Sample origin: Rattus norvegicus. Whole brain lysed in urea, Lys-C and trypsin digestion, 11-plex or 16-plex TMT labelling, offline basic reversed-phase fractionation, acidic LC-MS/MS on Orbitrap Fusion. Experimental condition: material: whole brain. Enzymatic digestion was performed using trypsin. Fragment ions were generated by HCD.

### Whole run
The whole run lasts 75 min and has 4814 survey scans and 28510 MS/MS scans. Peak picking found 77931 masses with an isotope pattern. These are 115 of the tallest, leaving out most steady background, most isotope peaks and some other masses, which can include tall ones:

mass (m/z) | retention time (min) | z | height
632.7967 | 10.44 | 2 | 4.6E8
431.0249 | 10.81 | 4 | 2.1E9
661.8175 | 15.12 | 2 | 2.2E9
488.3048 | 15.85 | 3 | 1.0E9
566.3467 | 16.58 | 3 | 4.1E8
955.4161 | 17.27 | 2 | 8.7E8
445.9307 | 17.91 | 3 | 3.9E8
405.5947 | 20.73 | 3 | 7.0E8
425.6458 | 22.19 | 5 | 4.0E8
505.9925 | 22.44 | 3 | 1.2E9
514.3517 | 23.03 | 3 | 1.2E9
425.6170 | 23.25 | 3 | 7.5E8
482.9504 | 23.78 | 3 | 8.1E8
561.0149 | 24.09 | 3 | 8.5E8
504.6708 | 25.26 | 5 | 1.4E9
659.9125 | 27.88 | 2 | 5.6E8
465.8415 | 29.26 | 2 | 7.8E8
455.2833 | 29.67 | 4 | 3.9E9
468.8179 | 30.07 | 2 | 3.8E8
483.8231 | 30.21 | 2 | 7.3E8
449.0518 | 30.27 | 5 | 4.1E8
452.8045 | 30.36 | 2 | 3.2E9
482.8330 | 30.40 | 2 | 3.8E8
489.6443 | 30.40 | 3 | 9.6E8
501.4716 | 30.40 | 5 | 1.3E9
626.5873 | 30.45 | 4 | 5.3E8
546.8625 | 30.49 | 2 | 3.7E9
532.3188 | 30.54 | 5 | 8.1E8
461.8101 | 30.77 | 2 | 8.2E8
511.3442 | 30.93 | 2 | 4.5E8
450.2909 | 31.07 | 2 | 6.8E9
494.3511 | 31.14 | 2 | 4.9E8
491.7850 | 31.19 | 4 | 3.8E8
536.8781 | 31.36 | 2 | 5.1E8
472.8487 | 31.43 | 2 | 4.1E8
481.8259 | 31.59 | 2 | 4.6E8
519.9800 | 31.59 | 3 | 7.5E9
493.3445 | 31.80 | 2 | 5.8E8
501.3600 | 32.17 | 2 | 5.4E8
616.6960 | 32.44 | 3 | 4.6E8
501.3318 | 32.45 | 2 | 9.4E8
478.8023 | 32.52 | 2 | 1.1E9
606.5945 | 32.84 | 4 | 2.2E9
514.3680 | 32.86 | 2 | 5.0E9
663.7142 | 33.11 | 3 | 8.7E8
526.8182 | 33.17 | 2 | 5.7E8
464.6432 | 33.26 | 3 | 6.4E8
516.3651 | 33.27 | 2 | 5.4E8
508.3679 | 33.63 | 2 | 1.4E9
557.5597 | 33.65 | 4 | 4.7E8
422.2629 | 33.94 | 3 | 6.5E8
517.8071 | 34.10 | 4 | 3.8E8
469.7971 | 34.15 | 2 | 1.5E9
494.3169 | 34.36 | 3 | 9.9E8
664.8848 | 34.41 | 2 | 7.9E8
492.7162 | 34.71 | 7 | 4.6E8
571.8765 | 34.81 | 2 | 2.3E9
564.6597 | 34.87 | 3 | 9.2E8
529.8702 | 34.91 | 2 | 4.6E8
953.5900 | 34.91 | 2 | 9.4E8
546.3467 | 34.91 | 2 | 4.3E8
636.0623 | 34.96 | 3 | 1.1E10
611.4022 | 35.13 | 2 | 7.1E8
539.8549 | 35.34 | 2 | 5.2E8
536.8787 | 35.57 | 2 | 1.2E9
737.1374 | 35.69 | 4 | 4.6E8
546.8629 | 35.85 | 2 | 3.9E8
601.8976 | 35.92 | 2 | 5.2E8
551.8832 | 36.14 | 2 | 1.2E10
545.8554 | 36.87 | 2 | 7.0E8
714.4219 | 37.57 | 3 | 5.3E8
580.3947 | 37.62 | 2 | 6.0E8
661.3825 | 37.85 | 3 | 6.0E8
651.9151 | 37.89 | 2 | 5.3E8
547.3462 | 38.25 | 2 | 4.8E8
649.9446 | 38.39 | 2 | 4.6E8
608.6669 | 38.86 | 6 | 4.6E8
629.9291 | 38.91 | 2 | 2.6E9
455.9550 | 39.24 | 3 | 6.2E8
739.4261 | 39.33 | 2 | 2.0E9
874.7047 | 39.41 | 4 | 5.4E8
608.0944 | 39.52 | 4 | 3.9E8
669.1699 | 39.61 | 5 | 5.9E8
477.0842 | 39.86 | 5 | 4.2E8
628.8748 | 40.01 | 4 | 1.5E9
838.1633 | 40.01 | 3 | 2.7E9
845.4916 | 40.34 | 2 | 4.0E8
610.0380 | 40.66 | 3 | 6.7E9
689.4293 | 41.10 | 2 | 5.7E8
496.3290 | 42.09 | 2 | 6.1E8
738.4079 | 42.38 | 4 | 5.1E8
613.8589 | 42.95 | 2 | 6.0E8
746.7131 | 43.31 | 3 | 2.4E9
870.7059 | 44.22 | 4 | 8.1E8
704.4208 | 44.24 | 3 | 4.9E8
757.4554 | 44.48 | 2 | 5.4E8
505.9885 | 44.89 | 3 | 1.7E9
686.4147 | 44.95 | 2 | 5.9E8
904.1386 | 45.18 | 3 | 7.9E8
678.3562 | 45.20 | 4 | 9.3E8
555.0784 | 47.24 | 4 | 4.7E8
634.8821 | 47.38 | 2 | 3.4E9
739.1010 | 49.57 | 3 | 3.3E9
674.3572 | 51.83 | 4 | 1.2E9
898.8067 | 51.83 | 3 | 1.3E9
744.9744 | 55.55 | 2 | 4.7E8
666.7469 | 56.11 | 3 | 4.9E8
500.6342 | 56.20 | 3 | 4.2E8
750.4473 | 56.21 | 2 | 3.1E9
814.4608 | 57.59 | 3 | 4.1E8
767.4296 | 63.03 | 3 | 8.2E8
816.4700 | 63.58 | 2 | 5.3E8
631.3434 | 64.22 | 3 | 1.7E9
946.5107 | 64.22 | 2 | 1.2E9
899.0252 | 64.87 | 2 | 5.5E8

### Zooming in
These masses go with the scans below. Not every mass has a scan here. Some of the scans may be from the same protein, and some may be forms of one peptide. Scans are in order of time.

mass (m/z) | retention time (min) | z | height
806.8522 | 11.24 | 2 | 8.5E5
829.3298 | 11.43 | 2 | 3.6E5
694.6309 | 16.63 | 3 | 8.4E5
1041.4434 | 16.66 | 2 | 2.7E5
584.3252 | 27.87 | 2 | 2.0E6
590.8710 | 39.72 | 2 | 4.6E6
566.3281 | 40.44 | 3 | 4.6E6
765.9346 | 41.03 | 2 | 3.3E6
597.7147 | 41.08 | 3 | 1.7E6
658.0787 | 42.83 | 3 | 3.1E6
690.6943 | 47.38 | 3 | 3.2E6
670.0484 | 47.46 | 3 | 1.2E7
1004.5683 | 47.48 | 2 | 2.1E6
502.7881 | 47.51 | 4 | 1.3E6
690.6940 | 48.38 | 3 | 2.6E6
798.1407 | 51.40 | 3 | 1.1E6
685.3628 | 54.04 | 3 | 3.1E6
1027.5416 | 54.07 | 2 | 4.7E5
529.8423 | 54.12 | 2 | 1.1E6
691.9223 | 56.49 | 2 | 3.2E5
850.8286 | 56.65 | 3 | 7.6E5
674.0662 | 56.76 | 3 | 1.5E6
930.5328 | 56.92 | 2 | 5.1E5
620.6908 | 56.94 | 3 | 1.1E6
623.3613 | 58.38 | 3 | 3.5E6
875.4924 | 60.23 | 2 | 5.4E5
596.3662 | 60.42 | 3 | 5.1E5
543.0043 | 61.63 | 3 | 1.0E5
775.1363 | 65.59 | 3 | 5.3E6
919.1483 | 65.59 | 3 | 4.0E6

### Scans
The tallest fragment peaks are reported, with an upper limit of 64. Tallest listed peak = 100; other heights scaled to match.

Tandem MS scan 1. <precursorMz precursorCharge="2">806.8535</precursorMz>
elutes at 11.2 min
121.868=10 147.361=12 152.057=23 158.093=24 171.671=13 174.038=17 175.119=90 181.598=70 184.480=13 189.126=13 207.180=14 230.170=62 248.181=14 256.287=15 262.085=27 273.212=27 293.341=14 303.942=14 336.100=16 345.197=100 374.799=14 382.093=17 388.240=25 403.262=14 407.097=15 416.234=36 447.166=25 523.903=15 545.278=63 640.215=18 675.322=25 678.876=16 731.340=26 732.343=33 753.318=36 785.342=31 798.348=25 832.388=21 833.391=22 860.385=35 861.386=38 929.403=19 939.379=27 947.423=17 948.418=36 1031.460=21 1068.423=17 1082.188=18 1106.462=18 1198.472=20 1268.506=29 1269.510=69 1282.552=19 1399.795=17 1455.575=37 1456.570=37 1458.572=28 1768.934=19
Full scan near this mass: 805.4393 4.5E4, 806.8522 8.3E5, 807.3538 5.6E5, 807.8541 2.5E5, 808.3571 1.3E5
Identified fragments: [(175.119, "y1 +R"), (753.318, "y6"), (939.379, "y8 +GE"), (1068.423, "y9 +E"), (1268.506, "y11 +AE"), (345.197, "b1 +[+229.1629]-D"), (416.234, "b2 +A"), (545.278, "b3 +E"), (731.340, "b5 +EG"), (860.385, "b6 +E"), (947.423, "b7 +S"), (158.093, "y1-17"), (447.166, "y3-17"), (929.403, "b7-18"), (388.240, "a2"), (832.388, "a6"), (230.170, "cleaved tag"), (833.391, "a6 isotope"), (861.386, "b6 isotope")]
Best match: [+229.1629]-DAEEGESTTC[+57.0215]ER [99%]
Protein: Nesprin-2 (Syne2, A0A8I5ZNW6)

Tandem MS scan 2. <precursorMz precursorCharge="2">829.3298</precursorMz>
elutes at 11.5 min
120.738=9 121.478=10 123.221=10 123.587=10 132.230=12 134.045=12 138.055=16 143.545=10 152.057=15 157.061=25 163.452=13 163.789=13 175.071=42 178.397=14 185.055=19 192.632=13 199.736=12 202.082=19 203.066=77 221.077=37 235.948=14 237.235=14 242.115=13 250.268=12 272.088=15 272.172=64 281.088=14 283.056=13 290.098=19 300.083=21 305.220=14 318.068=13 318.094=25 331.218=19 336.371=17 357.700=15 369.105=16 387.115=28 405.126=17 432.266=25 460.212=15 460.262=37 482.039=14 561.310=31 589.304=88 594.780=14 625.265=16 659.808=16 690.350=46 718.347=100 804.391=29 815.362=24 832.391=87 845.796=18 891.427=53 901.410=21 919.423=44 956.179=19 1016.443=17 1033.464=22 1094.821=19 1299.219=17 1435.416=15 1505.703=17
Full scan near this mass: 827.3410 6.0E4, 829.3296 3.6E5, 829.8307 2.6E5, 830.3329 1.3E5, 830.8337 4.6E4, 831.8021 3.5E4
Identified fragments: [(134.045, "y1 +D"), (221.077, "y2 +S"), (331.218, "b1 +[+229.1629]-T"), (460.262, "b2 +E"), (589.304, "b3 +E"), (718.347, "b4 +E"), (832.391, "b5 +N"), (919.423, "b6 +S"), (1033.464, "b7 +N"), (203.066, "y2-18"), (318.094, "y3-18"), (405.126, "y4-18"), (815.362, "b5-17"), (901.410, "b6-18"), (1016.443, "b7-17"), (432.266, "a2"), (561.310, "a3"), (690.350, "a4"), (804.391, "a5"), (891.427, "a6"), (202.082, "int. NS"), (272.088, "int. SDS-18"), (290.098, "int. SDS")]
Best match: [+229.1629]-TEEENSNSDSDSD [99%]
Protein: CKLF-like MARVEL transmembrane domain containing 3 (Predicted) (Cmtm3, F7F9A8)

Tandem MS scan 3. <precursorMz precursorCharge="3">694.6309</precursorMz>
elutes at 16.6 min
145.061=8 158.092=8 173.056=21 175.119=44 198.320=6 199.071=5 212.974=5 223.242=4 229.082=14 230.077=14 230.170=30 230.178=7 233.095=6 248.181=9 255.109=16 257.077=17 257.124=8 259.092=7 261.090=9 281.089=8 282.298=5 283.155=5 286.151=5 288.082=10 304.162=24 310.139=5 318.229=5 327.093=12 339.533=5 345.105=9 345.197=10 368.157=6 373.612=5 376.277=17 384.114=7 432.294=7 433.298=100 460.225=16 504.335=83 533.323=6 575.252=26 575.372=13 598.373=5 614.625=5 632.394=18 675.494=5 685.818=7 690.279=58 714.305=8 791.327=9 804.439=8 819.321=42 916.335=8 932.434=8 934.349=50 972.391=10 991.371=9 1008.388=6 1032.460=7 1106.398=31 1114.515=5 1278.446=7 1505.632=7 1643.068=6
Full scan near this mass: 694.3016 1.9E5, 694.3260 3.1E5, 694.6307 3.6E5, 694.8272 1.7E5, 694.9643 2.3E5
Identified fragments: [(376.277, "y1 +K[+229.1629]"), (433.298, "y2 +G"), (504.335, "y3 +A"), (575.372, "y4 +A"), (632.394, "y5 +G"), (804.439, "y7 +GD"), (345.197, "b1 +[+229.1629]-D"), (460.225, "b2 +D"), (575.252, "b3 +D"), (690.279, "b4 +D"), (819.321, "b5 +E"), (934.349, "b6 +D"), (991.371, "b7 +G"), (1106.398, "b8 +D"), (1278.446, "b10 +GD"), (916.335, "b6-18"), (791.327, "a5"), (145.061, "int. DG-28"), (173.056, "int. DG"), (230.077, "int. GDG"), (257.124, "int. GAAG"), (288.082, "int. DGD"), (345.105, "int. DGDG"), (230.170, "cleaved tag")]
Best match: [+229.1629]-DDDDEDGDGDGDGAAGK[+229.1629] [99%]
Protein: Methionine aminopeptidase 2 (Metap2, P38062)

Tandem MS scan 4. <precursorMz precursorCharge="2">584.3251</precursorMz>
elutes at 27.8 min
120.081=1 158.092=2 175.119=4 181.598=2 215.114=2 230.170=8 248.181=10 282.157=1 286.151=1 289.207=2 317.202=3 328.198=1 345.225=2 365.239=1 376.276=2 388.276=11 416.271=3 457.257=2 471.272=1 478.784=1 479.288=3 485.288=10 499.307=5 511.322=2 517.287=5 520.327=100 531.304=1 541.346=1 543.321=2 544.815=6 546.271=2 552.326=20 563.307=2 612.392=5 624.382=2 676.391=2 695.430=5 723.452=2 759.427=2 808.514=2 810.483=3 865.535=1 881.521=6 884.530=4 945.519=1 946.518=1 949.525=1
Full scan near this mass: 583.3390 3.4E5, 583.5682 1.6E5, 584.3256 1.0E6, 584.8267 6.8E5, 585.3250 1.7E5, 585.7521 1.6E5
Identified fragments: [(175.119, "y1 +R"), (345.225, "y3 +LG"), (317.202, "b1 +[+229.1629]-S"), (416.271, "b2 +V"), (563.307, "b3 +M[+15.9949]"), (676.391, "b4 +L"), (158.092, "y1-17"), (215.114, "y2-17"), (328.198, "y3-17"), (541.346, "y5-64"), (499.307, "b3-64"), (612.392, "b4-64"), (759.427, "b5-64"), (289.207, "a1"), (388.276, "a2"), (552.326, "precursor-64^2"), (230.170, "cleaved tag")]
Best match: [+229.1629]-SVM[+15.9949]LM[+15.9949]LGR [90%]
Protein: RAB11-binding protein RELCH (Relch, A0A8I5ZRA1)

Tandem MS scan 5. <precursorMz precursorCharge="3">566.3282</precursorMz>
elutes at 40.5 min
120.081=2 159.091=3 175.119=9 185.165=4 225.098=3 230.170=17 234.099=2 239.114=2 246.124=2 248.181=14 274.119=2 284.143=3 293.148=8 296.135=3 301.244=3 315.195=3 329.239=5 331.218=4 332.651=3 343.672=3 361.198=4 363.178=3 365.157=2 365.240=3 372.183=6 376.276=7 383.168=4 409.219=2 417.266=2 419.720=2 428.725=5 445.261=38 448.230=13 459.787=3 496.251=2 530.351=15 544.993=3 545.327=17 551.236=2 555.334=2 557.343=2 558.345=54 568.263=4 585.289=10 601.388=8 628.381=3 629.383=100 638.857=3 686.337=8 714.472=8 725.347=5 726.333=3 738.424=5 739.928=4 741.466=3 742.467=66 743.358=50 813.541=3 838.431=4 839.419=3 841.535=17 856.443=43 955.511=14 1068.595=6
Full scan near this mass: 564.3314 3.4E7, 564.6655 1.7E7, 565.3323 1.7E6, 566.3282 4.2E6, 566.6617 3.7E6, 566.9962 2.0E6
Identified fragments: [(175.119, "y1 +R"), (361.198, "y2 +W"), (448.230, "y3 +S"), (585.289, "y4 +H"), (293.148, "y4^2"), (686.337, "y5 +T"), (343.672, "y5^2"), (743.358, "y6 +G"), (372.183, "y6^2"), (856.443, "y7 +I"), (428.725, "y7^2"), (955.511, "y8 +V"), (1068.595, "y9 +L"), (331.218, "b1 +[+229.1629]-T"), (445.261, "b2 +N"), (558.345, "b3 +L"), (629.383, "b4 +A"), (742.467, "b5 +L"), (841.535, "b6 +V"), (568.263, "y4-17"), (284.143, "y4-18^2"), (725.347, "y6-18"), (726.333, "y6-17"), (363.178, "y6-18^2"), (838.431, "y7-18"), (839.419, "y7-17"), (419.720, "y7-18^2"), (417.266, "a2"), (530.351, "a3"), (601.388, "a4"), (714.472, "a5"), (813.541, "a6"), (225.098, "int. HS"), (239.114, "int. TH"), (246.124, "int. SW-28"), (274.119, "int. SW"), (296.135, "int. GTH"), (383.168, "int. GTHS"), (409.219, "int. IGTH"), (159.091, "imm. W"), (230.170, "cleaved tag")]
Best match: [+229.1629]-TNLALVIGTHSWR [99%]
Protein: Sodium/calcium exchanger 2 (Slc8a2, P48768)

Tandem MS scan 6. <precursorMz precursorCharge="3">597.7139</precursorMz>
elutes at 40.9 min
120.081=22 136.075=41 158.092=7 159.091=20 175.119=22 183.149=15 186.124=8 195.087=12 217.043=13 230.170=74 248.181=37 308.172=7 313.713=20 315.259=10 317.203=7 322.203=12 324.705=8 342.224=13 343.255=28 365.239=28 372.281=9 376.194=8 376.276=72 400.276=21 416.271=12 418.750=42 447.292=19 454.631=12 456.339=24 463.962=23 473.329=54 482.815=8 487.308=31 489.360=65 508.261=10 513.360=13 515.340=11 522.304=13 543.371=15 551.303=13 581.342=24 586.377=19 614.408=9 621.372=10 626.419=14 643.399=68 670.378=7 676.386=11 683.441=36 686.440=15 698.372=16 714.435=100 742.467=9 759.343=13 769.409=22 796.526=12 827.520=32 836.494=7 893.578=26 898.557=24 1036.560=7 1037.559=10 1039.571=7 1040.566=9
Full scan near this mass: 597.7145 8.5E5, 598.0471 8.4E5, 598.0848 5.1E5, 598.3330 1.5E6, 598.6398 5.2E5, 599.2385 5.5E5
Identified fragments: [(376.276, "y1 +K[+229.1629]"), (489.360, "y2 +L"), (626.419, "y3 +H"), (313.713, "y3^2"), (683.441, "y4 +G"), (342.224, "y4^2"), (796.526, "y5 +L"), (893.578, "y6 +P"), (447.292, "y6^2"), (482.815, "y7^2 +A"), (317.203, "b1 +[+229.1629]-S"), (416.271, "b2 +V"), (487.308, "b3 +A"), (586.377, "b4 +V"), (643.399, "b5 +G"), (714.435, "b6 +A"), (827.520, "b7 +L"), (898.557, "b8 +A"), (686.440, "a6"), (195.087, "int. GH"), (308.172, "int. LGH"), (230.170, "cleaved tag")]
Best match: [+229.1629]-SVAVGALAPLGHLK[+229.1629] [99%]
Protein: Immunoglobulin superfamily containing leucine-rich repeat (Islr, A0ABK0L7S8)

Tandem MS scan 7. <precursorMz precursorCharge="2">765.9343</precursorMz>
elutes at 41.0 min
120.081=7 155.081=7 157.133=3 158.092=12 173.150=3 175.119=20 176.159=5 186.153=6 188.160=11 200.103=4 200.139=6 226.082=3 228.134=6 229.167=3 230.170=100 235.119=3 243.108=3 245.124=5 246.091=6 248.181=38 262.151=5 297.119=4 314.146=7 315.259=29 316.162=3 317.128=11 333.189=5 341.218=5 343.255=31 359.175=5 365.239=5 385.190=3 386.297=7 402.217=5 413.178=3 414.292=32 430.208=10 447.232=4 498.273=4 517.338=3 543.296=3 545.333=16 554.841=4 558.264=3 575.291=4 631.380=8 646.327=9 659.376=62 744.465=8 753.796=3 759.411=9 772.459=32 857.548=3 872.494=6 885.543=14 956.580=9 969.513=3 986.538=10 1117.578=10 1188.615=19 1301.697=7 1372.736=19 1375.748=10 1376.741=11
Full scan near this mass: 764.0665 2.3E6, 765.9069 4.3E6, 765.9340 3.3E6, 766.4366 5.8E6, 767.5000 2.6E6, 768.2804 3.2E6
Identified fragments: [(175.119, "y1 +R"), (262.151, "y2 +S"), (333.189, "y3 +A"), (447.232, "y4 +N"), (575.291, "y5 +Q"), (646.327, "y6 +A"), (759.411, "y7 +L"), (872.494, "y8 +I"), (986.538, "y9 +N"), (1117.578, "y10 +M"), (1188.615, "y11 +A"), (343.255, "b1 +[+229.1629]-L"), (414.292, "b2 +A"), (545.333, "b3 +M"), (659.376, "b4 +N"), (772.459, "b5 +I"), (885.543, "b6 +L"), (956.580, "b7 +A"), (158.092, "y1-17"), (245.124, "y2-17"), (316.162, "y3-17"), (430.208, "y4-17"), (558.264, "y5-17"), (969.513, "y9-17"), (315.259, "a1"), (386.297, "a2"), (517.338, "a3"), (631.380, "a4"), (744.465, "a5"), (857.548, "a6"), (200.103, "int. AQ"), (200.139, "int. NI-28"), (228.134, "int. NI"), (243.108, "int. QN"), (246.091, "int. MN"), (314.146, "int. AQN"), (317.128, "int. AMN"), (341.218, "int. NIL"), (359.175, "int. MNI"), (230.170, "cleaved tag")]
Best match: [+229.1629]-LAMNILAQNASR [99%]
Protein: a variant or close relative of 1-phosphatidylinositol 4,5-bisphosphate phosphodiesterase beta-3 (Plcb3, Q99JE6)

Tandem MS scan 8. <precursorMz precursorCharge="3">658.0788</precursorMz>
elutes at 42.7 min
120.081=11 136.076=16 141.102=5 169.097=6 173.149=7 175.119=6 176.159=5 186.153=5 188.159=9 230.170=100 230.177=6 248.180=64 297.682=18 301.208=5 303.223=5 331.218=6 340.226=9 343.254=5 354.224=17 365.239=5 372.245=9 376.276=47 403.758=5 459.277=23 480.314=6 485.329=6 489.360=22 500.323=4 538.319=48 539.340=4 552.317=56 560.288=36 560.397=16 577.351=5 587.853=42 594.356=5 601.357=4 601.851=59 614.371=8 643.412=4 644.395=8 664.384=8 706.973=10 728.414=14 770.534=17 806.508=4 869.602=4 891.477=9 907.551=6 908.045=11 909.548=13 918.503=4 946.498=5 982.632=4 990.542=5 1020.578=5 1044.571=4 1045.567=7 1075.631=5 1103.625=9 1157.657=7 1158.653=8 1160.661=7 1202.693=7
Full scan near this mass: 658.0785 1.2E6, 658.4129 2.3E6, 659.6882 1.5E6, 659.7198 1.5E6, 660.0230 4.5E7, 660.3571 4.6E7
Identified fragments: [(376.276, "y1 +K[+229.1629]"), (489.360, "y2 +L"), (560.397, "y3 +A"), (770.534, "y5 +IP"), (869.602, "y6 +V"), (706.973, "y8^2 +K[+229.1629]W"), (331.218, "b1 +[+229.1629]-T"), (560.288, "b3 +ND"), (459.277, "b4^2 +K[+229.1629]"), (1103.625, "b5 +W"), (552.317, "b5^2"), (1202.693, "b6 +V"), (601.851, "b6^2"), (303.223, "a1"), (1075.631, "a5"), (643.412, "int. K[+229.1629]WV"), (230.170, "cleaved tag")]
Best match: [+229.1629]-TNDK[+229.1629]WVIPALK[+229.1629] [99%]
Protein: ubiquitinyl hydrolase 1 (Usp9x, A0A0G2K2C7)

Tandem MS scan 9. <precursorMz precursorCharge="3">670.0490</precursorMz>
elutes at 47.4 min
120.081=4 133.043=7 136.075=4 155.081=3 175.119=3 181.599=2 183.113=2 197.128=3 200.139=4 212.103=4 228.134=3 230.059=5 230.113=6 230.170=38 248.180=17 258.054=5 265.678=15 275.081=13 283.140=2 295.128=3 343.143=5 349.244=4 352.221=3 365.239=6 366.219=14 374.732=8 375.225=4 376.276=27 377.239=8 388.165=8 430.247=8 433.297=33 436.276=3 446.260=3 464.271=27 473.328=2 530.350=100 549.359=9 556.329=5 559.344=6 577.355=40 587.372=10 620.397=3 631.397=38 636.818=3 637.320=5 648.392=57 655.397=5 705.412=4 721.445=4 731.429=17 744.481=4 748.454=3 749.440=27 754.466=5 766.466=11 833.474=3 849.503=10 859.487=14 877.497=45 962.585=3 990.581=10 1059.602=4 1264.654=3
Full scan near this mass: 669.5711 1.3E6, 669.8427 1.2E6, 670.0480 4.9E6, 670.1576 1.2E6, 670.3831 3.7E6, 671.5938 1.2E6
Identified fragments: [(376.276, "y1 +K[+229.1629]"), (433.297, "y2 +G"), (530.350, "y3 +P"), (265.678, "y3^2"), (631.397, "y4 +T"), (744.481, "y5 +I"), (377.239, "b1 +[+229.1629]-F"), (464.271, "b2 +S"), (577.355, "b3 +I"), (648.392, "b4 +A"), (749.440, "b5 +T"), (877.497, "b6 +Q"), (990.581, "b7 +I"), (1264.654, "b9 +C[+57.0215]N"), (446.260, "b2-18"), (559.344, "b3-18"), (731.429, "b5-18"), (859.487, "b6-18"), (349.244, "a1"), (436.276, "a2"), (549.359, "a3"), (620.397, "a4"), (721.445, "a5"), (849.503, "a6"), (962.585, "a7"), (155.081, "int. PG"), (200.139, "int. NI-28"), (212.103, "int. TQ-18"), (228.134, "int. NI"), (230.113, "int. TQ"), (275.081, "int. C[+57.0215]N"), (388.165, "int. IC[+57.0215]N"), (120.081, "imm. F"), (133.043, "imm. C(cam)"), (230.170, "cleaved tag")]
Best match: [+229.1629]-FSIATQIC[+57.0215]NITPGK[+229.1629] [99%]
Protein: Kininogen-1 (Kng1, P08934)

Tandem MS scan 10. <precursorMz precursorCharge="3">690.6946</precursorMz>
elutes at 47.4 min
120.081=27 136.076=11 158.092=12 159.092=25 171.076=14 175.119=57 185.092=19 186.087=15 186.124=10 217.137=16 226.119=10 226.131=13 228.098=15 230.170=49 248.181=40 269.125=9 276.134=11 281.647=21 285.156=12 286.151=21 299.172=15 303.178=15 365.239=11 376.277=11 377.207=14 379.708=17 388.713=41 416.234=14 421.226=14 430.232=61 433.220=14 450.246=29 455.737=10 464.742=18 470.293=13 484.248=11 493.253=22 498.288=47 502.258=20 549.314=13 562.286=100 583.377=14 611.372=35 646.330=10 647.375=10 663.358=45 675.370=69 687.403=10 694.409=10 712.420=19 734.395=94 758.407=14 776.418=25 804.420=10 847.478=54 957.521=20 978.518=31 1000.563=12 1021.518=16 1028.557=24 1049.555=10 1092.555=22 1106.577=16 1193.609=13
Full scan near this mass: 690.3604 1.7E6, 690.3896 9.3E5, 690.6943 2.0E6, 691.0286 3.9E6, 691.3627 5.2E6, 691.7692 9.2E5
Identified fragments: [(175.119, "y1 +R"), (303.178, "y2 +Q"), (450.246, "y3 +F"), (549.314, "y4 +V"), (663.358, "y5 +N"), (734.395, "y6 +A"), (847.478, "y7 +L"), (978.518, "y8 +M"), (1049.555, "y9 +A"), (1106.577, "y10 +G"), (1193.609, "y11 +S"), (377.207, "b1 +[+229.1629]-M[+15.9949]"), (562.286, "b3 +GQ"), (675.370, "b4 +L"), (776.418, "b5 +T"), (1021.518, "b8 +TSG"), (1092.555, "b9 +A"), (158.092, "y1-17"), (286.151, "y2-17"), (433.220, "y3-17"), (646.330, "y5-17"), (498.288, "b3-64"), (611.372, "b4-64"), (712.420, "b5-64"), (758.407, "b5-18"), (957.521, "b8-64"), (1028.557, "b9-64"), (647.375, "a4"), (186.087, "int. GQ"), (276.134, "int. FQ"), (285.156, "int. ANV"), (299.172, "int. GQL"), (120.081, "imm. F"), (230.170, "cleaved tag")]
Best match: [+229.1629]-M[+15.9949]GQLTTSGAMLANVFQR [99%]
Protein: RAB11-binding protein RELCH (Relch, A0A8I5ZRA1)

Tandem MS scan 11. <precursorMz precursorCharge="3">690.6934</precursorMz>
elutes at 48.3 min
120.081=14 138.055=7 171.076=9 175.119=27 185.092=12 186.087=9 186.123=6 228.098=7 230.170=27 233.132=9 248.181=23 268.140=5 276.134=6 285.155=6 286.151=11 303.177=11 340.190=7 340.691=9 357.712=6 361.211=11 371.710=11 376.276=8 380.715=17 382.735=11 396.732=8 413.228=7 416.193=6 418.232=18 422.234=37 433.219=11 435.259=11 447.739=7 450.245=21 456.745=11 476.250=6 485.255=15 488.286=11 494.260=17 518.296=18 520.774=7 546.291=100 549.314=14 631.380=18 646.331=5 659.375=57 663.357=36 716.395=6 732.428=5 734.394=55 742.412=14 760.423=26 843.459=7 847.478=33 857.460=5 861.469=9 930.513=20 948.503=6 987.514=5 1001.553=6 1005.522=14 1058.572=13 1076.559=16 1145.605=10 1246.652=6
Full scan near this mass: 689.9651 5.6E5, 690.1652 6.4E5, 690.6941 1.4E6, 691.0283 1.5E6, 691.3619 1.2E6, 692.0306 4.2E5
The same precursor as scan 10. A modification may sit on another residue here, which would move the fragments between the two sites. The peaks in common include that scan's y1, y2, y3, y4, y5, y6 and y7.
Identified fragments: [(175.119, "y1 +R"), (303.177, "y2 +Q"), (450.245, "y3 +F"), (549.314, "y4 +V"), (663.357, "y5 +N"), (734.394, "y6 +A"), (847.478, "y7 +L"), (361.211, "b1 +[+229.1629]-M"), (418.232, "b2 +G"), (546.291, "b3 +Q"), (659.375, "b4 +L"), (760.423, "b5 +T"), (861.469, "b6 +T"), (948.503, "b7 +S"), (1005.522, "b8 +G"), (1076.559, "b9 +A"), (286.151, "y2-17"), (433.219, "y3-17"), (646.331, "y5-17"), (930.513, "y8-64"), (1001.553, "y9-64"), (1058.572, "y10-64"), (1145.605, "y11-64"), (1246.652, "y12-64"), (742.412, "b5-18"), (843.459, "b6-18"), (987.514, "b8-18"), (518.296, "a3"), (631.380, "a4"), (732.428, "a5"), (186.087, "int. GQ"), (276.134, "int. FQ"), (285.155, "int. ANV"), (120.081, "imm. F"), (230.170, "cleaved tag")]
Best match: [+229.1629]-MGQLTTSGAM[+15.9949]LANVFQR [99%]
Protein: RAB11-binding protein RELCH (Relch, A0A8I5ZRA1)

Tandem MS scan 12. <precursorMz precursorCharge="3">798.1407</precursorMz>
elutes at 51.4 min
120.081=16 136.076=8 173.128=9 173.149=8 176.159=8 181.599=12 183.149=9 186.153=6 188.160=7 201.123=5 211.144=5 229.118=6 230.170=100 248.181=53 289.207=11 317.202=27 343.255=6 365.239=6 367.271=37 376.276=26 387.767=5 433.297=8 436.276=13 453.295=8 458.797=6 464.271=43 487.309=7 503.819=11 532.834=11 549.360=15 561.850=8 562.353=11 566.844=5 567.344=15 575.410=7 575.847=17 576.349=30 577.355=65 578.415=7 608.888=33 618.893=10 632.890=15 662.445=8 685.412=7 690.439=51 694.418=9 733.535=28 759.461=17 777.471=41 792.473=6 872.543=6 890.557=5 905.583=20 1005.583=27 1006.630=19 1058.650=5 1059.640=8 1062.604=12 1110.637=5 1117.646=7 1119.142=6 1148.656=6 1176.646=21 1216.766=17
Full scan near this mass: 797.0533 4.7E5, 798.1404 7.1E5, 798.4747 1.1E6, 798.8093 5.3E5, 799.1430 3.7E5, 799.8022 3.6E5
Identified fragments: [(376.276, "y1 +K[+229.1629]"), (733.535, "y2 +K[+229.1629]"), (367.271, "y2^2"), (905.583, "y4 +GD"), (453.295, "y4^2"), (1006.630, "y5 +T"), (503.819, "y5^2"), (1216.766, "y7 +PL"), (608.888, "y7^2"), (694.418, "y9^2 +GN"), (317.202, "b1 +[+229.1629]-S"), (464.271, "b2 +F"), (577.355, "b3 +L"), (690.439, "b4 +L"), (777.471, "b5 +S"), (890.557, "b6 +L"), (1005.583, "b7 +D"), (1062.604, "b8 +G"), (1176.646, "b9 +N"), (685.412, "y9-18^2"), (759.461, "b5-18"), (872.543, "b6-18"), (289.207, "a1"), (436.276, "a2"), (549.360, "a3"), (662.445, "a4"), (1148.656, "a9"), (792.473, "precursor-17^3"), (173.128, "int. LS-28"), (183.149, "int. PL-28"), (201.123, "int. LS"), (211.144, "int. PL"), (229.118, "int. LD"), (120.081, "imm. F"), (230.170, "cleaved tag")]
Best match: [+229.1629]-SFLLSLDGNPLTGDK[+229.1629]K[+229.1629] [99%]
Protein: Sodium channel protein type 3 subunit alpha (Scn3a, P08104)

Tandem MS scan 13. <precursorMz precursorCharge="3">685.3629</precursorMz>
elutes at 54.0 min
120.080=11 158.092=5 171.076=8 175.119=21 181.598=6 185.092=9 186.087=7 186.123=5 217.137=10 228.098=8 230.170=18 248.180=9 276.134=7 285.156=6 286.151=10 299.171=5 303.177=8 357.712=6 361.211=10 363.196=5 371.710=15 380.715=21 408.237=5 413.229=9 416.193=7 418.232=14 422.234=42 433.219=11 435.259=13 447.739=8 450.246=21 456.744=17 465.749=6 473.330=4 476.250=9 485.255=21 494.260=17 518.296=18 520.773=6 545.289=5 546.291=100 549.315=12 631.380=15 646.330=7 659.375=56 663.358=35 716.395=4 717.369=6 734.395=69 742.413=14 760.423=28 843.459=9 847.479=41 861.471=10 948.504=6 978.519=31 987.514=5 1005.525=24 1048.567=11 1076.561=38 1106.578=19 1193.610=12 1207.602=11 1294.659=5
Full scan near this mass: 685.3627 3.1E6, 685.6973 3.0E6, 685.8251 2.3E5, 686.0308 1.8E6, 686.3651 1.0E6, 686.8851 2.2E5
Compared with scan 11, the neutral mass is about 15.99 Da lighter. The peaks in common include that scan's b9, y1, y2, y3, y4, y5, y6 and y7.
Identified fragments: [(175.119, "y1 +R"), (303.177, "y2 +Q"), (450.246, "y3 +F"), (549.315, "y4 +V"), (663.358, "y5 +N"), (734.395, "y6 +A"), (847.479, "y7 +L"), (978.519, "y8 +M"), (1106.578, "y10 +GA"), (1193.610, "y11 +S"), (1294.659, "y12 +T"), (361.211, "b1 +[+229.1629]-M"), (418.232, "b2 +G"), (546.291, "b3 +Q"), (659.375, "b4 +L"), (760.423, "b5 +T"), (861.471, "b6 +T"), (948.504, "b7 +S"), (1005.525, "b8 +G"), (1076.561, "b9 +A"), (1207.602, "b10 +M"), (158.092, "y1-17"), (286.151, "y2-17"), (433.219, "y3-17"), (646.330, "y5-17"), (717.369, "y6-17"), (742.413, "b5-18"), (843.459, "b6-18"), (987.514, "b8-18"), (518.296, "a3"), (631.380, "a4"), (1048.567, "a9"), (186.087, "int. GQ"), (276.134, "int. FQ"), (285.156, "int. ANV"), (299.171, "int. GQL"), (120.080, "imm. F"), (230.170, "cleaved tag")]
Best match: [+229.1629]-MGQLTTSGAMLANVFQR [99%]
Protein: RAB11-binding protein RELCH (Relch, A0A8I5ZRA1)

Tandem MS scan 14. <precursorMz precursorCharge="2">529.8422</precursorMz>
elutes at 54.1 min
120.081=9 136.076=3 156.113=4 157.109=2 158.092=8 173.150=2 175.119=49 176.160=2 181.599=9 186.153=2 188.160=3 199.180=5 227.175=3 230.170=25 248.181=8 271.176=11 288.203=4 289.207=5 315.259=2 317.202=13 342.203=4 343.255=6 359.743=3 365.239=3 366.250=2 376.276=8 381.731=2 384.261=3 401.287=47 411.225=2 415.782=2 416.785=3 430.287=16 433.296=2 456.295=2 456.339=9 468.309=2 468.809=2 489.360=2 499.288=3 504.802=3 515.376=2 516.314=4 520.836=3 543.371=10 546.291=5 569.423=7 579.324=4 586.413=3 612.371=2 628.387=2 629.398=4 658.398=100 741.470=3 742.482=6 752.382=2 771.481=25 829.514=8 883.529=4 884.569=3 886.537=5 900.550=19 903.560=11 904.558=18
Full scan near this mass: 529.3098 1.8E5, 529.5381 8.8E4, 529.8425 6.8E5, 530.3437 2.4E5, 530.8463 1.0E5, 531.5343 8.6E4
Identified fragments: [(175.119, "y1 +R"), (288.203, "y2 +L"), (401.287, "y3 +L"), (516.314, "y4 +D"), (629.398, "y5 +L"), (742.482, "y6 +I"), (317.202, "b1 +[+229.1629]-S"), (430.287, "b2 +I"), (543.371, "b3 +L"), (658.398, "b4 +D"), (771.481, "b5 +L"), (884.569, "b6 +L"), (157.109, "y1-18"), (158.092, "y1-17"), (271.176, "y2-17"), (384.261, "y3-17"), (499.288, "y4-17"), (612.371, "y5-17"), (289.207, "a1"), (515.376, "a3"), (520.836, "precursor-18^2"), (199.180, "int. IL-28"), (227.175, "int. IL"), (342.203, "int. ILD"), (230.170, "cleaved tag")]
Best match: [+229.1629]-SILDLLR [85%]; else [+229.1629]-SLLDLIR [10%]
Protein: Nesprin-2 (Syne2, A0A8I5ZNW6)

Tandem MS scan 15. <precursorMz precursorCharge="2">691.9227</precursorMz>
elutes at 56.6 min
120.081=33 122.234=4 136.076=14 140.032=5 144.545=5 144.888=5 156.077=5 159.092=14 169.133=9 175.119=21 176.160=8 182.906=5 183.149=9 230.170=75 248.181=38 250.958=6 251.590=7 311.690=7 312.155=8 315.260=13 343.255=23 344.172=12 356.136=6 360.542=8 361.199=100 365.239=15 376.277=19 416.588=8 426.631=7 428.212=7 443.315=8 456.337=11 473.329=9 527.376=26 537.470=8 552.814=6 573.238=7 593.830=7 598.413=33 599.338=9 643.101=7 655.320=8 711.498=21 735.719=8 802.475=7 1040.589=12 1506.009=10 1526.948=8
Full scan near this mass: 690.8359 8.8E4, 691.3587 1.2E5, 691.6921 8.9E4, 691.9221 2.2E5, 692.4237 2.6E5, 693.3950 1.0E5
Identified fragments: [(175.119, "y1 +R"), (361.199, "y2 +W"), (1040.589, "y9"), (343.255, "b1 +[+229.1629]-I"), (456.337, "b2 +L"), (527.376, "b3 +A"), (598.413, "b4 +A"), (711.498, "b5 +L"), (344.172, "y2-17"), (655.320, "y5-17"), (315.260, "a1"), (312.155, "int. PVD"), (159.092, "imm. W"), (230.170, "cleaved tag")]
Best match: [+229.1629]-ILAALPVDWR [99%]
Protein: Solute carrier family 29 member 4 (Slc29a4, F1M2Y4)

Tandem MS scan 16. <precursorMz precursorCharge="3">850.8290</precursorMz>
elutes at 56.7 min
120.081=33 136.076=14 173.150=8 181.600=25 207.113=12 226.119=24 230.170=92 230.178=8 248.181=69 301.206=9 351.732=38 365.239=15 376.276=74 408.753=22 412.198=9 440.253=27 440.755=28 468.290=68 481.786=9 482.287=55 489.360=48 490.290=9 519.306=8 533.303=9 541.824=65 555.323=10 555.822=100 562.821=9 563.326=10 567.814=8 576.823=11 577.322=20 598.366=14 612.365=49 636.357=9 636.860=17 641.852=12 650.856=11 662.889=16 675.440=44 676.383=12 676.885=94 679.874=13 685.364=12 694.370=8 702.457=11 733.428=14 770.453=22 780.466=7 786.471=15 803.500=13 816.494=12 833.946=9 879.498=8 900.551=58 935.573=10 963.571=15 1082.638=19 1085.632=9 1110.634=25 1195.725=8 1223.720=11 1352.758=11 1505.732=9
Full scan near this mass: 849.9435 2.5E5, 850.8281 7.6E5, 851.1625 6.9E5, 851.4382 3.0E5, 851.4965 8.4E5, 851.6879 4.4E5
Identified fragments: [(376.276, "y1 +K[+229.1629]"), (489.360, "y2 +L"), (675.440, "y3 +W"), (803.500, "y4 +Q"), (900.551, "y5 +P"), (1085.632, "y7 +GQ"), (702.457, "b2 +[+229.1629]-K[+229.1629]D"), (351.732, "b2^2"), (816.494, "b3 +N"), (408.753, "b3^2"), (963.571, "b4 +F"), (482.287, "b4^2"), (1110.634, "b5 +F"), (555.822, "b5^2"), (1223.720, "b6 +I"), (612.365, "b6^2"), (1352.758, "b7 +E"), (676.885, "b7^2"), (733.428, "b8^2 +L"), (786.471, "y4-17"), (935.573, "a4"), (1082.638, "a5"), (1195.725, "a6"), (226.119, "int. QP"), (412.198, "int. PQW"), (120.081, "imm. F"), (230.170, "cleaved tag")]
Best match: [+229.1629]-K[+229.1629]DNFFIELGQPQWLK[+229.1629] [99%]
Protein: Sodium/calcium exchanger 2 (Slc8a2, P48768)

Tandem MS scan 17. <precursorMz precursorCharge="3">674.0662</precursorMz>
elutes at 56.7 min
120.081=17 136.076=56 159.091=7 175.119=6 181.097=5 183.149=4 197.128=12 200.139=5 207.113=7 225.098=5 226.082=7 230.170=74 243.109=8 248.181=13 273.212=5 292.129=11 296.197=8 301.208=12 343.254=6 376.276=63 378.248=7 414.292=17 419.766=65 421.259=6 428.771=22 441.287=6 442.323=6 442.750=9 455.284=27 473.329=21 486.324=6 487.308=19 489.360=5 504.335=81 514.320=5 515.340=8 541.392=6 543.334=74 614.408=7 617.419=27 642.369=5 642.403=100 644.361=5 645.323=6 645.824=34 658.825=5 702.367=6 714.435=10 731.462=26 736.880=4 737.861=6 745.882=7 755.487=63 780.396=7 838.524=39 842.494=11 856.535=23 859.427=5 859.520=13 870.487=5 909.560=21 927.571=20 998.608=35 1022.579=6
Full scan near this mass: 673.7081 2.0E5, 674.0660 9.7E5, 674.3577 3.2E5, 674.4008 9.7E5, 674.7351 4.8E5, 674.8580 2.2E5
Identified fragments: [(376.276, "y1 +K[+229.1629]"), (504.335, "y2 +Q"), (617.419, "y3 +I"), (731.462, "y4 +N"), (859.520, "y5 +Q"), (1022.579, "y6 +Y"), (301.208, "b1 +[+229.1629]-A"), (414.292, "b2 +L"), (543.334, "b3 +E"), (642.403, "b4 +V"), (755.487, "b5 +L"), (856.535, "b6 +T"), (927.571, "b7 +A"), (998.608, "b8 +A"), (486.324, "y2-18"), (487.308, "y2-17"), (714.435, "y4-17"), (842.494, "y5-17"), (838.524, "b6-18"), (909.560, "b7-18"), (273.212, "a1"), (515.340, "a3"), (614.408, "a4"), (243.109, "int. QN"), (292.129, "int. YQ"), (455.284, "int. LEVL"), (136.076, "imm. Y"), (230.170, "cleaved tag")]
Best match: [+229.1629]-ALEVLTAAYQNIQK[+229.1629] [99%]
Protein: CBY1 interacting BAR domain containing 1 (Cibar1, D3ZP87)

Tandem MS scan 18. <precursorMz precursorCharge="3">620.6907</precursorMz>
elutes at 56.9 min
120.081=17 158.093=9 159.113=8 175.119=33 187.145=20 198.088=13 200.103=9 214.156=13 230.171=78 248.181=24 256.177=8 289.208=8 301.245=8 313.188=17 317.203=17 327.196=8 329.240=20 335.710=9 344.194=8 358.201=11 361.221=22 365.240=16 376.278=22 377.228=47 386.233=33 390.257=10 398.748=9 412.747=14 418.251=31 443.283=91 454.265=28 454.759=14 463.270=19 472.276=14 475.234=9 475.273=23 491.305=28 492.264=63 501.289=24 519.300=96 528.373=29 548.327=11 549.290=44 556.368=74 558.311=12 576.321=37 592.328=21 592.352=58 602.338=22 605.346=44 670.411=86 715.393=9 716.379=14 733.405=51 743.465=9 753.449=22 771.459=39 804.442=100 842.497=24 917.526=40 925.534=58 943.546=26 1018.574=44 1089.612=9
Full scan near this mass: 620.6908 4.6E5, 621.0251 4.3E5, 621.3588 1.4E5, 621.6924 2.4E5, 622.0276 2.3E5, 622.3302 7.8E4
Identified fragments: [(175.119, "y1 +R"), (361.221, "y3 +SV"), (492.264, "y4 +M"), (605.346, "y5 +L"), (733.405, "y6 +Q"), (804.442, "y7 +A"), (917.526, "y8 +L"), (1018.574, "y9 +T"), (1089.612, "y10 +A"), (329.240, "b1 +[+229.1629]-V"), (443.283, "b2 +N"), (556.368, "b3 +I"), (670.411, "b4 +N"), (771.459, "b5 +T"), (842.497, "b6 +A"), (943.546, "b7 +T"), (158.093, "y1-17"), (256.177, "y2-18"), (344.194, "y3-17"), (475.234, "y4-17"), (715.393, "y6-18"), (716.379, "y6-17"), (358.201, "y6-18^2"), (753.449, "b5-18"), (925.534, "b7-18"), (301.245, "a1"), (528.373, "a3"), (743.465, "a5"), (200.103, "int. AQ"), (313.188, "int. LAQ"), (230.171, "cleaved tag")]
Best match: [+229.1629]-VNINTATLAQLMSVR [99%]
Protein: Endonuclease/exonuclease/phosphatase family domain-containing protein 1 (Eepd1, Q5XI74)

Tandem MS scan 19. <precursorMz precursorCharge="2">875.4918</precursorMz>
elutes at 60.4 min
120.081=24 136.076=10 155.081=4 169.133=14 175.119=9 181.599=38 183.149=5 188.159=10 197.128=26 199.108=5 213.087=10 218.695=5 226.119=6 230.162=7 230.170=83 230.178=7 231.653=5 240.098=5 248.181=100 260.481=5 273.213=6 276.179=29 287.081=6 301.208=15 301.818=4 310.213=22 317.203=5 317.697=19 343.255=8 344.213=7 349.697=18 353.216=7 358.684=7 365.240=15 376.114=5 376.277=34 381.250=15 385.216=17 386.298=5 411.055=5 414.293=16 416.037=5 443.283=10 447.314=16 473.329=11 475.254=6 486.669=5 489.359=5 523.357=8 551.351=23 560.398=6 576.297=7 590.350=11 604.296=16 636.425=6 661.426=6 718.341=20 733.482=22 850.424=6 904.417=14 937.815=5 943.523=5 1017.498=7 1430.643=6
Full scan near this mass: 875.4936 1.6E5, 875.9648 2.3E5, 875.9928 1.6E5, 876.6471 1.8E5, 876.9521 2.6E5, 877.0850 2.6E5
Identified fragments: [(376.277, "y1 +K[+229.1629]"), (489.359, "y2 +L"), (636.425, "y3 +F"), (733.482, "y4 +P"), (344.213, "b1 +[+229.1629]-N"), (475.254, "b2 +M"), (604.296, "b3 +E"), (718.341, "b4 +N"), (904.417, "b5 +W"), (1017.498, "b6 +I"), (576.297, "a3"), (120.081, "imm. F"), (230.170, "cleaved tag")]
Best match: [+229.1629]-NMENWIPFLK[+229.1629] [99%]
Protein: Bifunctional epoxide hydrolase 2 (Ephx2, P80299)

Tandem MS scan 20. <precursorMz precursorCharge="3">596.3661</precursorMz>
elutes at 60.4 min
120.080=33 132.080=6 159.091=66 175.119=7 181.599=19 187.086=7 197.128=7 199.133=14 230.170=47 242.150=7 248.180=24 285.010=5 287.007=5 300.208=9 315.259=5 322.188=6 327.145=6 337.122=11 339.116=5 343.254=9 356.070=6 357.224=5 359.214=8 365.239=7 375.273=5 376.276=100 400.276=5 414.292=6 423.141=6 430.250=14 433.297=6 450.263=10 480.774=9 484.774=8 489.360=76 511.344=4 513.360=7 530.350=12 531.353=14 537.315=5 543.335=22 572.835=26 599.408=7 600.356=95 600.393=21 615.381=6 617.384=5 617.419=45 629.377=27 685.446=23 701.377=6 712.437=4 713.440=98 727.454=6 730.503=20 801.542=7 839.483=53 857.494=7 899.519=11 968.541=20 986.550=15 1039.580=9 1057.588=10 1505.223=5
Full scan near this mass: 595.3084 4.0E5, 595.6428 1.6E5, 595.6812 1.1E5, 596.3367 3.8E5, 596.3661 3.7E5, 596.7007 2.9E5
Identified fragments: [(376.276, "y1 +K[+229.1629]"), (489.360, "y2 +L"), (617.419, "y3 +Q"), (730.503, "y4 +L"), (801.542, "y5 +A"), (359.214, "b1 +[+229.1629]-E"), (430.250, "b2 +A"), (543.335, "b3 +L"), (600.356, "b4 +G"), (713.440, "b5 +L"), (899.519, "b6 +W"), (986.550, "b7 +S"), (1057.588, "b8 +A"), (599.408, "y3-18"), (600.393, "y3-17"), (968.541, "b7-18"), (1039.580, "b8-18"), (685.446, "a5"), (242.150, "int. LQ"), (159.091, "imm. W"), (230.170, "cleaved tag")]
Best match: [+229.1629]-EALGLWSALQLK[+229.1629] [99%]
Protein: protein-ribulosamine 3-kinase (Fn3krp, F7F739)

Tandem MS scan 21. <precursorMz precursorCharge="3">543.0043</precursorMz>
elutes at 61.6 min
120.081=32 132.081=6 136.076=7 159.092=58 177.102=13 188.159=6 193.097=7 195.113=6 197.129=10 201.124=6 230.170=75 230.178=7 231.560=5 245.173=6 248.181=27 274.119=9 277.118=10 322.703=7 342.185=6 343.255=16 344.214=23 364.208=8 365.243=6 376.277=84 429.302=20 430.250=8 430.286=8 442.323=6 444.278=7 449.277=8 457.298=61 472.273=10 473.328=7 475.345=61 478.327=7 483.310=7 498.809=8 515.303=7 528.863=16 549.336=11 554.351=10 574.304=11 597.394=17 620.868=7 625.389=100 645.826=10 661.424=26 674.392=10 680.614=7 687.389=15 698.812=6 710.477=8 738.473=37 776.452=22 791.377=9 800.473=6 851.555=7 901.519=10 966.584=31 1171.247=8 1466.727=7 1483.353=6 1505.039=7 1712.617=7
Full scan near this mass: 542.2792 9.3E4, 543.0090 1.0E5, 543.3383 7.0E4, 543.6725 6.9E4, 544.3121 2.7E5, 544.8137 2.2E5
Identified fragments: [(376.277, "y1 +K[+229.1629]"), (475.345, "y2 +V"), (661.424, "y3 +W"), (776.452, "y4 +D"), (344.214, "b1 +[+229.1629]-N"), (457.298, "b2 +L"), (554.351, "b3 +P"), (625.389, "b4 +A"), (738.473, "b5 +I"), (851.555, "b6 +L"), (966.584, "b7 +D"), (322.703, "y3-17^2"), (429.302, "a2"), (597.394, "a4"), (710.477, "a5"), (159.092, "imm. W"), (230.170, "cleaved tag")]
Best match: [+229.1629]-NLPAILDWVK[+229.1629] [99%]
Protein: Phosphatidylinositol-specific phospholipase C, X domain containing 2 (Plcxd2, A0ABK0LE24)

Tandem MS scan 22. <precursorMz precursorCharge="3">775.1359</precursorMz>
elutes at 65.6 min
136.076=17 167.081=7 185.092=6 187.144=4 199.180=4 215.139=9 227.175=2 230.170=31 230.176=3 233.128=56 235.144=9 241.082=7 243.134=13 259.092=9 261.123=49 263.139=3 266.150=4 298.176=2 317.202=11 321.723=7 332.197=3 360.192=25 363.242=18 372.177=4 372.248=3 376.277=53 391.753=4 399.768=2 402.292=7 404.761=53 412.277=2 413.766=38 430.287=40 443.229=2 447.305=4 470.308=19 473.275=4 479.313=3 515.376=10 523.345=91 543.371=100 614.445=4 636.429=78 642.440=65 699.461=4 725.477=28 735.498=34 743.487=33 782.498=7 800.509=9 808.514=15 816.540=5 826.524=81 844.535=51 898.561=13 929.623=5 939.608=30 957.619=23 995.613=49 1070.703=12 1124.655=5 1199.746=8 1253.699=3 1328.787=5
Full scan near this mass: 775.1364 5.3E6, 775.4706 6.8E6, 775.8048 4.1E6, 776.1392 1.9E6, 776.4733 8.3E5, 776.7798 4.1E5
Identified fragments: [(376.277, "y1 +K[+229.1629]"), (523.345, "y2 +F"), (636.429, "y3 +L"), (735.498, "y4 +V"), (898.561, "y5 +Y"), (995.613, "y6 +P"), (1124.655, "y7 +E"), (1253.699, "y8 +E"), (317.202, "b1 +[+229.1629]-S"), (430.287, "b2 +L"), (543.371, "b3 +I"), (642.440, "b4 +V"), (743.487, "b5 +T"), (844.535, "b6 +T"), (957.619, "b7 +I"), (1070.703, "b8 +L"), (1199.746, "b9 +E"), (1328.787, "b10 +E"), (412.277, "b2-18"), (725.477, "b5-18"), (826.524, "b6-18"), (939.608, "b7-18"), (402.292, "a2"), (515.376, "a3"), (614.445, "a4"), (816.540, "a6"), (929.623, "a7"), (187.144, "int. TI-28"), (199.180, "int. LI-28"), (215.139, "int. TI"), (227.175, "int. LI"), (233.128, "int. PY-28"), (235.144, "int. YV-28"), (241.082, "int. EE-18"), (243.134, "int. LE"), (259.092, "int. EE"), (261.123, "int. PY"), (263.139, "int. YV"), (360.192, "int. PYV"), (372.177, "int. LEE"), (473.275, "int. PYVL"), (136.076, "imm. Y"), (230.170, "cleaved tag")]
Best match: [+229.1629]-SLIVTTILEEPYVLFK[+229.1629] [99%]
Protein: Glutamate receptor ionotropic, kainate 2 (Grik2, P42260)

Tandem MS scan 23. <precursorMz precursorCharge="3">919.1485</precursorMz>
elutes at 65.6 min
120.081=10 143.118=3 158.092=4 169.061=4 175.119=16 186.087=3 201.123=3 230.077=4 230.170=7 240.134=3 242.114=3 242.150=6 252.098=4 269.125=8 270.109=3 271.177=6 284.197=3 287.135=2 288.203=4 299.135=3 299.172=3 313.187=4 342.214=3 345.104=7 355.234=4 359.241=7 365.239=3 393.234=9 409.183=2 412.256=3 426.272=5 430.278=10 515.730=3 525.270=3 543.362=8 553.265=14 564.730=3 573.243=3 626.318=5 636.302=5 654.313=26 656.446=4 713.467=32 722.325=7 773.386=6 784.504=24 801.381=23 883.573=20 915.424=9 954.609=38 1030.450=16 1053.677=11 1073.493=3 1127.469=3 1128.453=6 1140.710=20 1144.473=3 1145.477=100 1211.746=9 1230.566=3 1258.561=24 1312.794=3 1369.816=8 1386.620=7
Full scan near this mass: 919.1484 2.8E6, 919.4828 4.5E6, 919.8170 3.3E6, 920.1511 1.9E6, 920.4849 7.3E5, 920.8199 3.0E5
Identified fragments: [(175.119, "y1 +R"), (288.203, "y2 +L"), (359.241, "y3 +A"), (430.278, "y4 +A"), (543.362, "y5 +L"), (656.446, "y6 +L"), (713.467, "y7 +G"), (784.504, "y8 +A"), (883.573, "y9 +V"), (954.609, "y10 +A"), (1053.677, "y11 +V"), (1140.710, "y12 +S"), (1211.746, "y13 +A"), (1312.794, "y14 +T"), (1369.816, "y15 +G"), (393.234, "b1 +[+229.1629]-Y"), (553.265, "b2 +C[+57.0215]"), (654.313, "b3 +T"), (801.381, "b4 +F"), (915.424, "b5 +N"), (1030.450, "b6 +D"), (1145.477, "b7 +D"), (1258.561, "b8 +I"), (1386.620, "b9 +Q"), (158.092, "y1-17"), (271.177, "y2-17"), (342.214, "y3-17"), (636.302, "b3-18"), (1127.469, "b7-18"), (1128.453, "b7-17"), (365.239, "a1"), (525.270, "a2"), (626.318, "a3"), (773.386, "a4"), (1230.566, "a8"), (186.087, "int. QG"), (230.077, "int. ND"), (242.150, "int. IQ"), (269.125, "int. QGT-18"), (284.197, "int. GLL"), (287.135, "int. QGT"), (299.172, "int. IQG"), (345.104, "int. NDD"), (355.234, "int. AGLL"), (120.081, "imm. F"), (230.170, "cleaved tag")]
Best match: [+229.1629]-YC[+57.0215]TFNDDIQGTASVAVAGLLAALR [99%]
Protein: NADP-dependent malic enzyme (Me1, P13697)

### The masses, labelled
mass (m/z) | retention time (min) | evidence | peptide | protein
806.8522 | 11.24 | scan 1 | [+229.1629]-DAEEGESTTC[+57.0215]ER | Syne2
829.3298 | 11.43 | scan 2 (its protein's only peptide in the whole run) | [+229.1629]-TEEENSNSDSDSD | Cmtm3 (rests on one peptide)
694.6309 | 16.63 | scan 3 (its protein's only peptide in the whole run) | [+229.1629]-DDDDEDGDGDGDGAAGK[+229.1629] | Metap2 (rests on one peptide)
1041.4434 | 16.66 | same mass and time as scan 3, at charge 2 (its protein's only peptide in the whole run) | [+229.1629]-DDDDEDGDGDGDGAAGK[+229.1629] | Metap2 (rests on one peptide)
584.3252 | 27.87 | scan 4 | [+229.1629]-SVM[+15.9949]LM[+15.9949]LGR | Relch
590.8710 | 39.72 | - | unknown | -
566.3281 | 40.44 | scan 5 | [+229.1629]-TNLALVIGTHSWR | Slc8a2
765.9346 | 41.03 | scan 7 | [+229.1629]-LAMNILAQNASR | a variant or close relative of Plcb3
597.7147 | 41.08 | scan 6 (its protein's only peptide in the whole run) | [+229.1629]-SVAVGALAPLGHLK[+229.1629] | Islr (rests on one peptide)
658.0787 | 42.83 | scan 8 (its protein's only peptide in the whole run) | [+229.1629]-TNDK[+229.1629]WVIPALK[+229.1629] | Usp9x (rests on one peptide)
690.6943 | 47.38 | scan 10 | [+229.1629]-M[+15.9949]GQLTTSGAMLANVFQR | Relch
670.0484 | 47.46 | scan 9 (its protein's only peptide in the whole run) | [+229.1629]-FSIATQIC[+57.0215]NITPGK[+229.1629] | Kng1 (rests on one peptide)
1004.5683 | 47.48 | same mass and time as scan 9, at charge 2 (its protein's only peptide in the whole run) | [+229.1629]-FSIATQIC[+57.0215]NITPGK[+229.1629] | Kng1 (rests on one peptide)
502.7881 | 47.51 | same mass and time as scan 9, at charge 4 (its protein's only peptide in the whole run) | [+229.1629]-FSIATQIC[+57.0215]NITPGK[+229.1629] | Kng1 (rests on one peptide)
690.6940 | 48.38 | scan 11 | [+229.1629]-MGQLTTSGAM[+15.9949]LANVFQR | Relch
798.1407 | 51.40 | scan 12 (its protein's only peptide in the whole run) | [+229.1629]-SFLLSLDGNPLTGDK[+229.1629]K[+229.1629] | Scn3a (rests on one peptide)
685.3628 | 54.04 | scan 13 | [+229.1629]-MGQLTTSGAMLANVFQR | Relch
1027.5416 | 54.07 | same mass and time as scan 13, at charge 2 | [+229.1629]-MGQLTTSGAMLANVFQR | Relch
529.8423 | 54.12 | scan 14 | [+229.1629]-SILDLLR | Syne2
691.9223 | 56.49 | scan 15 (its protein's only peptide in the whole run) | [+229.1629]-ILAALPVDWR | Slc29a4 (rests on one peptide)
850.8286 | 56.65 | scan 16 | [+229.1629]-K[+229.1629]DNFFIELGQPQWLK[+229.1629] | Slc8a2
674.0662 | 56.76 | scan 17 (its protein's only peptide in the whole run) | [+229.1629]-ALEVLTAAYQNIQK[+229.1629] | Cibar1 (rests on one peptide)
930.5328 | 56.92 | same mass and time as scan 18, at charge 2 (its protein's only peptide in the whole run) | [+229.1629]-VNINTATLAQLMSVR | Eepd1 (rests on one peptide)
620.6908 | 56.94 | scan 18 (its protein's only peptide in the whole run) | [+229.1629]-VNINTATLAQLMSVR | Eepd1 (rests on one peptide)
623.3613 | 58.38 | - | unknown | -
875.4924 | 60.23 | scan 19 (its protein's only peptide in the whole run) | [+229.1629]-NMENWIPFLK[+229.1629] | Ephx2 (rests on one peptide)
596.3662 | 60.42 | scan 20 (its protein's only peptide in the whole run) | [+229.1629]-EALGLWSALQLK[+229.1629] | Fn3krp (rests on one peptide)
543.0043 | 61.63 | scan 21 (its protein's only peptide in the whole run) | [+229.1629]-NLPAILDWVK[+229.1629] | Plcxd2 (rests on one peptide)
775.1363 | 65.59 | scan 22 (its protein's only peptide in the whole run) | [+229.1629]-SLIVTTILEEPYVLFK[+229.1629] | Grik2 (rests on one peptide)
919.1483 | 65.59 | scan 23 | [+229.1629]-YC[+57.0215]TFNDDIQGTASVAVAGLLAALR | Me1

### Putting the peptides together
- Scans 1 and 14: 2 peptides of Nesprin-2 (Syne2, A0A8I5ZNW6). These scans cover residues 751-757 and 1395-1406 of its 6900 residues.
- Scans 4, 10, 11 and 13: 2 peptides of RAB11-binding protein RELCH (Relch, A0A8I5ZRA1). These scans cover residues 520-527 and 1208-1224 of its 1226 residues.
- Scans 5 and 16: 2 peptides of Sodium/calcium exchanger 2 (Slc8a2, P48768). These scans cover residues 604-618 and 680-692 of its 921 residues.